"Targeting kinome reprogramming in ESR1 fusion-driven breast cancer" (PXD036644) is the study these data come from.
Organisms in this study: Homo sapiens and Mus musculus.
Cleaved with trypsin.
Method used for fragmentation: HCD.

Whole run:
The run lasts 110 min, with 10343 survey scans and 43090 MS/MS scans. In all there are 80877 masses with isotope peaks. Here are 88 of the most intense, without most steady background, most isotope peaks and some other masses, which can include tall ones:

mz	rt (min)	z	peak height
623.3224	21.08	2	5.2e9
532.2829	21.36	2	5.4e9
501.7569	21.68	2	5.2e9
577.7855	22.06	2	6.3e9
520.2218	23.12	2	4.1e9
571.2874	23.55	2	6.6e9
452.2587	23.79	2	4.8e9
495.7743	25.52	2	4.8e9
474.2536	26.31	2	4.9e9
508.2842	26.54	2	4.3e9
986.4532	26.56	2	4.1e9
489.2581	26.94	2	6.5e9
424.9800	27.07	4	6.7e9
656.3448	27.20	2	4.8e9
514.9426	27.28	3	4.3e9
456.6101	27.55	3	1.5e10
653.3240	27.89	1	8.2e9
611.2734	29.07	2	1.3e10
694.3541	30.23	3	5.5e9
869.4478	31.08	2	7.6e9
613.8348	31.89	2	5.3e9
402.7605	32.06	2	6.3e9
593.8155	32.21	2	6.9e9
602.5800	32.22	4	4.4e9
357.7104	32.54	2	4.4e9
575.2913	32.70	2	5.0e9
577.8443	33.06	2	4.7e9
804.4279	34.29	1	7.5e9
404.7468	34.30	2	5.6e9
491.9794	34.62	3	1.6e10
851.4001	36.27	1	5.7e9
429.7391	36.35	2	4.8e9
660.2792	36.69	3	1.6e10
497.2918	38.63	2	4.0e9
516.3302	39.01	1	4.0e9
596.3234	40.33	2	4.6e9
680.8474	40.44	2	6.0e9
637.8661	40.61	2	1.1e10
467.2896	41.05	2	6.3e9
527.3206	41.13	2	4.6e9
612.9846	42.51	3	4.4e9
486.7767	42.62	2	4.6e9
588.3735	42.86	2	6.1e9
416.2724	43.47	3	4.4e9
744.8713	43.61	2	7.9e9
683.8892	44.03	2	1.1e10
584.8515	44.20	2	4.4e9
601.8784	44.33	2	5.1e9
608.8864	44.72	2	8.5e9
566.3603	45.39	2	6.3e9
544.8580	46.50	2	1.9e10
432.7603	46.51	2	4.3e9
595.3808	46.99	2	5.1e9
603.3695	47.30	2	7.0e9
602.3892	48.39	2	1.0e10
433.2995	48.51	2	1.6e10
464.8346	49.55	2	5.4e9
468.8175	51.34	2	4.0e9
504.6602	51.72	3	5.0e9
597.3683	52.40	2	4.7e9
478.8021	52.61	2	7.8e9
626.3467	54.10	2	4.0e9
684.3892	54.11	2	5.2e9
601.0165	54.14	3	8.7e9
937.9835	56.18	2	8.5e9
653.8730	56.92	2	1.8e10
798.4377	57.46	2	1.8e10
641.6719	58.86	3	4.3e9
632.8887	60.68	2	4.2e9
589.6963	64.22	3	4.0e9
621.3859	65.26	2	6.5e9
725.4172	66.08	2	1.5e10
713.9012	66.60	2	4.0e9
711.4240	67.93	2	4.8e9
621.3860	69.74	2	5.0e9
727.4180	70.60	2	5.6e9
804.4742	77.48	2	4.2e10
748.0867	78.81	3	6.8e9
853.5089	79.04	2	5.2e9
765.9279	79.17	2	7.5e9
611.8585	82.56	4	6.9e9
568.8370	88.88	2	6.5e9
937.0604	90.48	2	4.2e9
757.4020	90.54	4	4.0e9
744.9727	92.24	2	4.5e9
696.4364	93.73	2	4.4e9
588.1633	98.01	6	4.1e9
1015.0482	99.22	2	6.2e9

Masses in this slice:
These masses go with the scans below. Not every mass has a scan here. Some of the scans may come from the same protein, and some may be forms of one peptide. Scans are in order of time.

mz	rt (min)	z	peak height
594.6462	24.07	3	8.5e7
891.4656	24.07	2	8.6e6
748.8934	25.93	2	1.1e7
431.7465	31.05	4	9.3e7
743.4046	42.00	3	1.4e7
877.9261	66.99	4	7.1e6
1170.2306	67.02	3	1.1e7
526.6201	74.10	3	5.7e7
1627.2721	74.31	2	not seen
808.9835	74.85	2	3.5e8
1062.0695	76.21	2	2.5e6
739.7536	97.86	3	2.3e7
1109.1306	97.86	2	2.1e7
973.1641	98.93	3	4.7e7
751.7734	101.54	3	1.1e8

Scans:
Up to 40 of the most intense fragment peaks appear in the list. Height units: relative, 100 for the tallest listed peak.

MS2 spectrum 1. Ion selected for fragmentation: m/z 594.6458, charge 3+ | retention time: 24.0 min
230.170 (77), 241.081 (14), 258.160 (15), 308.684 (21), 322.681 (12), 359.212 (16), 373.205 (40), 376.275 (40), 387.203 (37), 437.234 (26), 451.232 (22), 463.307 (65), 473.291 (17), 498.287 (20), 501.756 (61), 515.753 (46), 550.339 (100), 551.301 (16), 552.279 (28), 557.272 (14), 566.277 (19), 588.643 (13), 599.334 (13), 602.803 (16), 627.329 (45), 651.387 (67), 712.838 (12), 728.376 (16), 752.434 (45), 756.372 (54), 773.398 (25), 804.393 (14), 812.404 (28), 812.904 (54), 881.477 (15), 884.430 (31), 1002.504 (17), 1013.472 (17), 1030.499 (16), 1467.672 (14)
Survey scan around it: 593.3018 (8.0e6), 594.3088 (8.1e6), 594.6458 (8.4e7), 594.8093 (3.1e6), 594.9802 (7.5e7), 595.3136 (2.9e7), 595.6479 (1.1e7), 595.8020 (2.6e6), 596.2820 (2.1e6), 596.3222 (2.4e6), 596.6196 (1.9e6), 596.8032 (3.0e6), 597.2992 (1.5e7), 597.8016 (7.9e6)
Assignment: [TMT6plex]-EREEQETTSSK[TMT6plex]
Estimated confidence: 0.99
From: Nucleoprotein TPR (TPR, P12270, Homo sapiens)
Identified fragments: intact tag at 230.170; b2(2+) at 258.160; b3(2+) at 322.681; b1 at 359.212; y1 at 376.275; b4(2+) at 387.203; b5(2+) at 451.232; y2 at 463.307; b2-NH3 at 498.287; b6(2+) at 515.753; y3 at 550.339; b7-H2O(2+) at 557.272; b7(2+) at 566.277; prec-H2O(3+) at 588.643; b3-NH3 at 627.329; y4 at 651.387; y5 at 752.434; b4-NH3 at 756.372; b4 at 773.398; y6 at 881.477; b5-NH3 at 884.430; a6 at 1002.504; b6-NH3 at 1013.472; b6 at 1030.499

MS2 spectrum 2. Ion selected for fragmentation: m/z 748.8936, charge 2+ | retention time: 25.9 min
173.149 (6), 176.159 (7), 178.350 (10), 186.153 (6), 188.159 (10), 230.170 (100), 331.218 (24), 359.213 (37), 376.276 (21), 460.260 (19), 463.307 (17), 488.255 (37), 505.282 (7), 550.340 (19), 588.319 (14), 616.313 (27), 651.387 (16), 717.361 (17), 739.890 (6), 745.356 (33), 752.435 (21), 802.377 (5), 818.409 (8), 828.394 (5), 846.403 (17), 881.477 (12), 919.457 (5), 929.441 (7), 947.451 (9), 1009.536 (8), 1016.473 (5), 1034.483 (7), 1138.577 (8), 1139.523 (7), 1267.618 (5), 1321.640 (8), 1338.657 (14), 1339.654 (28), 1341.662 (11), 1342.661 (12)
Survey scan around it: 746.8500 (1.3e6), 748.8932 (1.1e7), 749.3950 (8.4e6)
Compared with scan 1, the neutral mass is about 285.14 Da lighter. Shared peaks include scan 1's b1, y1, y2, y3, y4, y5 and y6. Shifted by that mass: scan 1's b4 to 488.255 (b2 here), b6 to 745.356 (b4 here).
Assignment: [TMT6plex]-EEQETTSSK[TMT6plex]
Estimated confidence: 0.99
From: Nucleoprotein TPR (TPR, P12270, Homo sapiens)
Identified fragments: intact tag at 230.170; a1 at 331.218; b1 at 359.213; y1 at 376.276; a2 at 460.260; y2 at 463.307; b2 at 488.255; y3 at 550.340; a3 at 588.319; b3 at 616.313; y4 at 651.387; a4 at 717.361; prec-H2O(2+) at 739.890; b4 at 745.356; y5 at 752.435; a5 at 818.409; b5-H2O at 828.394; b5 at 846.403; y6 at 881.477; a6 at 919.457; b6-H2O at 929.441; b6 at 947.451; y7 at 1009.536; b7-H2O at 1016.473; b7 at 1034.483; y8 at 1138.577

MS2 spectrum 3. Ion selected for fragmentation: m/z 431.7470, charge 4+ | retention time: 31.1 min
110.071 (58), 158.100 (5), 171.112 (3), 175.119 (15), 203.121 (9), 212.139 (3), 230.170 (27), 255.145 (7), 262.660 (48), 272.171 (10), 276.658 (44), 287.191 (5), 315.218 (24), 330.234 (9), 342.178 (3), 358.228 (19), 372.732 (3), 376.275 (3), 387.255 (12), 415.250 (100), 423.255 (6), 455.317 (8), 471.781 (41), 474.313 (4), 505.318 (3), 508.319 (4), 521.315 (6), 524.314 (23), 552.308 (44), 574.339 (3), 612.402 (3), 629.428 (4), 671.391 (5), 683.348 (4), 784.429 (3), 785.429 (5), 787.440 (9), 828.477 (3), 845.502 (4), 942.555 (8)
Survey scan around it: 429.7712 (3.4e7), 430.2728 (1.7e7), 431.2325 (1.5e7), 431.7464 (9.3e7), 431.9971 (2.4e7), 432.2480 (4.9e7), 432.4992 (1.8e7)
Assignment: [TMT6plex]-GAGHMVPTDK[TMT6plex]PR
Estimated confidence: 0.99
From: Lysosomal protective protein (Ctsa, P16675, Mus musculus)
Identified fragments: immonium H at 110.071; y1 at 175.119; intact tag at 230.170; y2-NH3 at 255.145; y2 at 272.171; b4(2+) at 276.658; b1 at 287.191; y3(2+) at 315.218; a2 at 330.234; b5(2+) at 342.178; b2 at 358.228; y4(2+) at 372.732; a3 at 387.255; b3 at 415.250; y5(2+) at 423.255; int. K[TMT6plex]P at 455.317; y6(2+) at 471.781; y7(2+) at 521.315; a4 at 524.314; b4 at 552.308; int. TDK[TMT6plex] at 574.339; y3-NH3 at 612.402; y3 at 629.428; int. PTDK[TMT6plex] at 671.391; b5 at 683.348; y5-NH3 at 828.477; y5 at 845.502; y6 at 942.555

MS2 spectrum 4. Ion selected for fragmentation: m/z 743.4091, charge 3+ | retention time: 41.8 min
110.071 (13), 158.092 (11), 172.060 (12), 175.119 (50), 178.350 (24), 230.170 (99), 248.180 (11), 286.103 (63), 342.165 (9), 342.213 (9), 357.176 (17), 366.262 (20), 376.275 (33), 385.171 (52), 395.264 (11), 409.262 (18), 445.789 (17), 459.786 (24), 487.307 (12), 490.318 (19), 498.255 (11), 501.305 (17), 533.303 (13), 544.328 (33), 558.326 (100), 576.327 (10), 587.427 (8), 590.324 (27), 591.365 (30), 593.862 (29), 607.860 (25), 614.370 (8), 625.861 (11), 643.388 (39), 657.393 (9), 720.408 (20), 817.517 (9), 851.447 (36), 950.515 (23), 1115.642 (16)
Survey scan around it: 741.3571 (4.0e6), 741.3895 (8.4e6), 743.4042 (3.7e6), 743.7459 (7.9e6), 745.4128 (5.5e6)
Assignment: [TMT6plex]-K[TMT6plex]TETM[Oxidation]NVVMETNK[TMT6plex]
Estimated confidence: 0.99
From: Nucleoprotein TPR (TPR, P12270, Homo sapiens)
Identified fragments: intact tag at 230.170; y1 at 376.275; b3(2+) at 409.262; b4(2+) at 459.786; y2 at 490.318; b5(2+) at 533.303; b1 at 587.427; b6(2+) at 590.324; y3 at 591.365; y4 at 720.408; b3 at 817.517; y5 at 851.447; y6 at 950.515; b6-CH4SO at 1115.642

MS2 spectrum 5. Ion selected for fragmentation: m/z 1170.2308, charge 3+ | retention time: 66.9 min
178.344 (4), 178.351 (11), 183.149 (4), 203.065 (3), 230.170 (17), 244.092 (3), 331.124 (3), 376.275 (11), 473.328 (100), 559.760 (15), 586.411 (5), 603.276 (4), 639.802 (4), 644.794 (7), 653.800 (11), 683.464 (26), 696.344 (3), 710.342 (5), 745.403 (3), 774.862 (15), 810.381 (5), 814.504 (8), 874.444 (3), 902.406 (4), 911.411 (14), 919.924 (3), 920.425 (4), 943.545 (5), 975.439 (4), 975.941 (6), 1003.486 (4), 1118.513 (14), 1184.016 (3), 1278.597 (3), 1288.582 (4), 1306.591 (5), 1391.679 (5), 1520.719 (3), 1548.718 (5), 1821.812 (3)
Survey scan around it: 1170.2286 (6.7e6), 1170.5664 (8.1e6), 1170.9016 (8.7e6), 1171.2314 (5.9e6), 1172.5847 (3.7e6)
Assignment: [TMT6plex]-TREEEEDSTIEASDQVSDDTVEMPLPK[TMT6plex]
Estimated confidence: 0.99
From: Nucleoprotein TPR (TPR, P12270, Homo sapiens)
Identified fragments: int. DS at 203.065; intact tag at 230.170; int. DQ at 244.092; int. SDQ at 331.124; y1 at 376.275; y2 at 473.328; b7(2+) at 559.760; y3 at 586.411; b8(2+) at 603.276; b9-H2O(2+) at 644.794; b9(2+) at 653.800; y4 at 683.464; b10(2+) at 710.342; b4 at 745.403; b11(2+) at 774.862; b12(2+) at 810.381; y5 at 814.504; b5 at 874.444; b14-H2O(2+) at 902.406; b14(2+) at 911.411; y6 at 943.545; b15(2+) at 975.439; b15(2+) 13C at 975.941; b6 at 1003.486; b7 at 1118.513; a9 at 1278.597; b9-H2O at 1288.582; b9 at 1306.591; a11 at 1520.719; b11 at 1548.718; b14 at 1821.812

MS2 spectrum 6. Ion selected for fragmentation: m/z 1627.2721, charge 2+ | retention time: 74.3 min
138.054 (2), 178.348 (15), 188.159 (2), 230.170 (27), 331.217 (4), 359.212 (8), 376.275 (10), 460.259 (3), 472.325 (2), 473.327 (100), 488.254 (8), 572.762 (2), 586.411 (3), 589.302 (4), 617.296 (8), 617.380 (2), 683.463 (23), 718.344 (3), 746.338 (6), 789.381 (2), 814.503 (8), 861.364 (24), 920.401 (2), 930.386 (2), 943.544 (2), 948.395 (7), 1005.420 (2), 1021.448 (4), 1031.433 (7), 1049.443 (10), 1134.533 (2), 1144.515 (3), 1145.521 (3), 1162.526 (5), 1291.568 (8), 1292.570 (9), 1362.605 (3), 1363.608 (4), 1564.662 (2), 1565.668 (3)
Assignment: [TMT6plex]-EEEEDSTIEASDQVSDDTVEMPLPK[TMT6plex] via the M+2 peak
Estimated confidence: 0.98
From: Nucleoprotein TPR (TPR, P12270, Homo sapiens)
Identified fragments: intact tag at 230.170; a1 at 331.217; b1 at 359.212; y1 at 376.275; a2 at 460.259; y2 at 473.327; b2 at 488.254; y3 at 586.411; a3 at 589.302; b3 at 617.296; y4 at 683.463; a4 at 718.344; b4 at 746.338; y5 at 814.503; b5 at 861.364; a6 at 920.401; b6-H2O at 930.386; y6 at 943.544; b6 at 948.395; a7 at 1021.448; b7-H2O at 1031.433; b7 at 1049.443; a8 at 1134.533; b8-H2O at 1144.515; b8-H2O 13C at 1145.521; b8 at 1162.526; b9 at 1291.568; b9 13C at 1292.570; b10 at 1362.605; b10 13C at 1363.608; b12 at 1564.662; b12 13C at 1565.668

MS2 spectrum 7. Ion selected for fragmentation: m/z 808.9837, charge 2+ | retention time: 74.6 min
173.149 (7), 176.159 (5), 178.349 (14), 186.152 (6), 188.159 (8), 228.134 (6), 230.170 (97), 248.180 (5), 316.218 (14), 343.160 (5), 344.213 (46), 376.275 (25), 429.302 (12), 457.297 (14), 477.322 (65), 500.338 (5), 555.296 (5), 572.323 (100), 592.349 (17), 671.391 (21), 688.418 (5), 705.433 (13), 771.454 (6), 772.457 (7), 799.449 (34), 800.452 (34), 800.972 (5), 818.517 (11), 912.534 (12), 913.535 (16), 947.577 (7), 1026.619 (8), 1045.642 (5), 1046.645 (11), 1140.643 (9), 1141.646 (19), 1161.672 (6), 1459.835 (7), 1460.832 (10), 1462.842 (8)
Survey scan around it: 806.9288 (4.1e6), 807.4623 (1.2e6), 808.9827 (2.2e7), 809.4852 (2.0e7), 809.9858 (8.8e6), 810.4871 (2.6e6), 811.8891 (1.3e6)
Assignment: [TMT6plex]-NLDVQLLDTK[TMT6plex]
Estimated confidence: 0.99
From: Nucleoprotein TPR (TPR, P12270, Homo sapiens)
Identified fragments: int. VQ at 228.134; intact tag at 230.170; a1 at 316.218; int. DVQ at 343.160; b1 at 344.213; y1 at 376.275; a2 at 429.302; b2 at 457.297; y2 at 477.322; b3-NH3 at 555.296; b3 at 572.323; y3 at 592.349; b4 at 671.391; y4 at 705.433; a5 at 771.454; b5 at 799.449; b5 13C at 800.452; y5 at 818.517; b6 at 912.534; y7 at 1045.642; b8 at 1140.643

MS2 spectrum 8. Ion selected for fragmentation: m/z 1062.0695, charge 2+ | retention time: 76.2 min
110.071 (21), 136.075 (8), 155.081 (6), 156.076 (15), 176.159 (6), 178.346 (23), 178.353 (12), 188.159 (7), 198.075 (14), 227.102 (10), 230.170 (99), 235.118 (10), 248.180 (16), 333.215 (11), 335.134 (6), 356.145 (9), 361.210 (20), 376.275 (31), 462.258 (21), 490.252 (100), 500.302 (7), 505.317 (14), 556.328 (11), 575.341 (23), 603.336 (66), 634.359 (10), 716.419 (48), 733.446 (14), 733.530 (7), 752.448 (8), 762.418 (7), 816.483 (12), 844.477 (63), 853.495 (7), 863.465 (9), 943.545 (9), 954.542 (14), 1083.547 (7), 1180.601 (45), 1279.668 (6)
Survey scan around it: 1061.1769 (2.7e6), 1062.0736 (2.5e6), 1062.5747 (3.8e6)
Assignment: [TMT6plex]-MEIIQVPGYTQEEK[TMT6plex]
Estimated confidence: 0.99
From: Lon protease homolog 2, peroxisomal (LONP2, Q86WA8, Homo sapiens)
Identified fragments: immonium Y at 136.075; int. PG at 155.081; intact tag at 230.170; a1 at 333.215; b1 at 361.210; y1 at 376.275; a2 at 462.258; b2 at 490.252; y2 at 505.317; a3 at 575.341; b3 at 603.336; y3 at 634.359; b4 at 716.419; y4 at 762.418; a5 at 816.483; b5 at 844.477; y5 at 863.465; b6 at 943.545; y7 at 1083.547; y8 at 1180.601; y9 at 1279.668

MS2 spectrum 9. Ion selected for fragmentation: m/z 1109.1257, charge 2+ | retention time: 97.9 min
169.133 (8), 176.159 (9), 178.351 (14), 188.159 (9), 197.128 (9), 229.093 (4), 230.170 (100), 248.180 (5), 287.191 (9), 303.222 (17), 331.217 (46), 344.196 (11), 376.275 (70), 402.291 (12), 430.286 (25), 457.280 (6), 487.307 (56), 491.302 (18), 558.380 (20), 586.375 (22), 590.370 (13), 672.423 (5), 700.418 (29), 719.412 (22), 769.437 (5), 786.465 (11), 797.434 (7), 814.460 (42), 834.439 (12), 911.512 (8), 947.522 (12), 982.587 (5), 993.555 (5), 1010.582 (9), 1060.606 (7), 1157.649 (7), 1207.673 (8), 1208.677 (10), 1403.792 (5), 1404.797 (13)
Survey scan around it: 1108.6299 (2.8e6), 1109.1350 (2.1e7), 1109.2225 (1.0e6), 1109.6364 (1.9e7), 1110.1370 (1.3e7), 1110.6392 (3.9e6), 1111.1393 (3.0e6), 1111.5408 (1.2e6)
Assignment: [TMT6plex]-TVGVNNPVFLLDEVDK[TMT6plex]
Estimated confidence: 0.99
From: Lon protease homolog 2, peroxisomal (LONP2, Q86WA8, Homo sapiens)
Identified fragments: int. PV-CO at 169.133; int. PV at 197.128; int. NN at 229.093; intact tag at 230.170; a1 at 303.222; b1 at 331.217; int. PVF at 344.196; y1 at 376.275; a2 at 402.291; b2 at 430.286; int. PVFL at 457.280; b3 at 487.307; y2 at 491.302; a4 at 558.380; b4 at 586.375; y3 at 590.370; a5 at 672.423; b5 at 700.418; y4 at 719.412; a6 at 786.465; b6-NH3 at 797.434; b6 at 814.460; y5 at 834.439; b7 at 911.512; y6 at 947.522; a8 at 982.587; b8-NH3 at 993.555; b8 at 1010.582; y7 at 1060.606; b9 at 1157.649; y8 at 1207.673; y8 13C at 1208.677; y10 at 1403.792

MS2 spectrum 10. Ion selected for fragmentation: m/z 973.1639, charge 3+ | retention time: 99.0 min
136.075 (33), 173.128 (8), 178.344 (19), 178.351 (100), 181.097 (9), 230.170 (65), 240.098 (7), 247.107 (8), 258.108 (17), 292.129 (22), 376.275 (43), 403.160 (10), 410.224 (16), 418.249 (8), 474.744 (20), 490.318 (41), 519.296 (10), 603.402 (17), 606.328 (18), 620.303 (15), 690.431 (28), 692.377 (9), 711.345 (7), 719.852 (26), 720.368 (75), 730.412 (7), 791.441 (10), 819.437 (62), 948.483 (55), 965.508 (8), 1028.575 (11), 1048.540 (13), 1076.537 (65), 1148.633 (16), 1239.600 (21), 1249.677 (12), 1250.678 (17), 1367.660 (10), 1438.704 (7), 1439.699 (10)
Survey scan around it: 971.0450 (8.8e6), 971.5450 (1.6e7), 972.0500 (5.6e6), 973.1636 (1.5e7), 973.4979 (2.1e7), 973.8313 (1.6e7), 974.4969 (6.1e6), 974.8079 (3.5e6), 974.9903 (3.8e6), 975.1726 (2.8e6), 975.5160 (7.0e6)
Assignment: [TMT6plex]-TSTSNVEQYQAMVTSLEESLNK[TMT6plex]
Estimated confidence: 0.99
From: Nucleoprotein TPR (TPR, P12270, Homo sapiens)
Identified fragments: immonium Y at 136.075; intact tag at 230.170; int. EQ-H2O at 240.098; int. EQ at 258.108; int. QY at 292.129; y1 at 376.275; b2 at 418.249; y2 at 490.318; b3 at 519.296; y3 at 603.402; b4 at 606.328; y4 at 690.431; a5 at 692.377; b5 at 720.368; a6 at 791.441; b6 at 819.437; b7 at 948.483; a8 at 1048.540; b8 at 1076.537; y8 at 1148.633; b9 at 1239.600; y9 at 1249.677; y9 13C at 1250.678; b10 at 1367.660; b11 at 1438.704; b11 13C at 1439.699

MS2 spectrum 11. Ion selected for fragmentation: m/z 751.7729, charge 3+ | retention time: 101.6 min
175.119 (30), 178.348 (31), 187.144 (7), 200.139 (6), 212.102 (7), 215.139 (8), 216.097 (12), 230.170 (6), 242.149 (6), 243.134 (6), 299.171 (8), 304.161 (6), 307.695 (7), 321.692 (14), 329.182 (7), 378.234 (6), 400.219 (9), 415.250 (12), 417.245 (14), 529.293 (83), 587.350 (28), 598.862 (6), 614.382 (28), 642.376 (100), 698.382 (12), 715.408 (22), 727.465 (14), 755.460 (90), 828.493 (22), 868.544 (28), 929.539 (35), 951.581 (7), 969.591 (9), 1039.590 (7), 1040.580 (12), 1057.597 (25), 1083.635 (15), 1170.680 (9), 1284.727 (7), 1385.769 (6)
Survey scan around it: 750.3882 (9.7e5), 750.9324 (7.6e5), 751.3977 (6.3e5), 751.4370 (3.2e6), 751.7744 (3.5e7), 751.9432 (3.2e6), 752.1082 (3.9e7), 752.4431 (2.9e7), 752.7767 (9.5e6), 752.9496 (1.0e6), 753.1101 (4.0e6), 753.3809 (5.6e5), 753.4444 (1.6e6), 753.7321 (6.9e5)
Assignment: [TMT6plex]-GQNLLLTNLQTIQGILER
Estimated confidence: 0.99
From: Nucleoprotein TPR (TPR, P12270, Homo sapiens)
Identified fragments: y1 at 175.119; int. LT-CO at 187.144; int. LT at 215.139; int. TN at 216.097; intact tag at 230.170; int. LQ at 242.149; int. LE at 243.134; int. IQG at 299.171; y2 at 304.161; int. LTN at 329.182; y3-NH3 at 400.219; b2 at 415.250; y3 at 417.245; b3 at 529.293; y5 at 587.350; a4 at 614.382; b4 at 642.376; y6-NH3 at 698.382; y6 at 715.408; a5 at 727.465; b5 at 755.460; y7 at 828.493; b6 at 868.544; y8 at 929.539; b7-H2O at 951.581; b7 at 969.591; y9-H2O at 1039.590; y9-NH3 at 1040.580; y9 at 1057.597; b8 at 1083.635; y10 at 1170.680; y11 at 1284.727; y12 at 1385.769

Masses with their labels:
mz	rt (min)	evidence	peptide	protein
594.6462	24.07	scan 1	[TMT6plex]-EREEQETTSSK[TMT6plex]	TPR
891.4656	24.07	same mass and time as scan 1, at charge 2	[TMT6plex]-EREEQETTSSK[TMT6plex]	TPR
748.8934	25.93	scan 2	[TMT6plex]-EEQETTSSK[TMT6plex]	TPR
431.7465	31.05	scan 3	[TMT6plex]-GAGHMVPTDK[TMT6plex]PR	Ctsa
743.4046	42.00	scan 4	[TMT6plex]-K[TMT6plex]TETM[Oxidation]NVVMETNK[TMT6plex]	TPR
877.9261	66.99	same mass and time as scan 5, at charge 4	[TMT6plex]-TREEEEDSTIEASDQVSDDTVEMPLPK[TMT6plex]	TPR
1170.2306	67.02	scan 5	[TMT6plex]-TREEEEDSTIEASDQVSDDTVEMPLPK[TMT6plex]	TPR
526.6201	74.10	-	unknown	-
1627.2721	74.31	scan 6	[TMT6plex]-EEEEDSTIEASDQVSDDTVEMPLPK[TMT6plex] via the M+2 peak	TPR
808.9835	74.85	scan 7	[TMT6plex]-NLDVQLLDTK[TMT6plex]	TPR
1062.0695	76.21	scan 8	[TMT6plex]-MEIIQVPGYTQEEK[TMT6plex]	LONP2
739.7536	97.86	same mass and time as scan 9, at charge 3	[TMT6plex]-TVGVNNPVFLLDEVDK[TMT6plex]	LONP2
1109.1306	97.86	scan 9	[TMT6plex]-TVGVNNPVFLLDEVDK[TMT6plex]	LONP2
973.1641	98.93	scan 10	[TMT6plex]-TSTSNVEQYQAMVTSLEESLNK[TMT6plex]	TPR
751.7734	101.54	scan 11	[TMT6plex]-GQNLLLTNLQTIQGILER	TPR

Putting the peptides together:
- Scans 1, 2, 4, 5, 6, 7, 10 and 11: 8 peptides of Nucleoprotein TPR (TPR, P12270, Homo sapiens). These scans cover residues 565-575, 811-828, 868-877, 957-978, 1265-1277 and 1831-1857 of its 2363 residues.
- Scans 8 and 9: 2 peptides of Lon protease homolog 2, peroxisomal (LONP2, Q86WA8, Homo sapiens). These scans cover residues 431-446 and 505-518 of its 852 residues.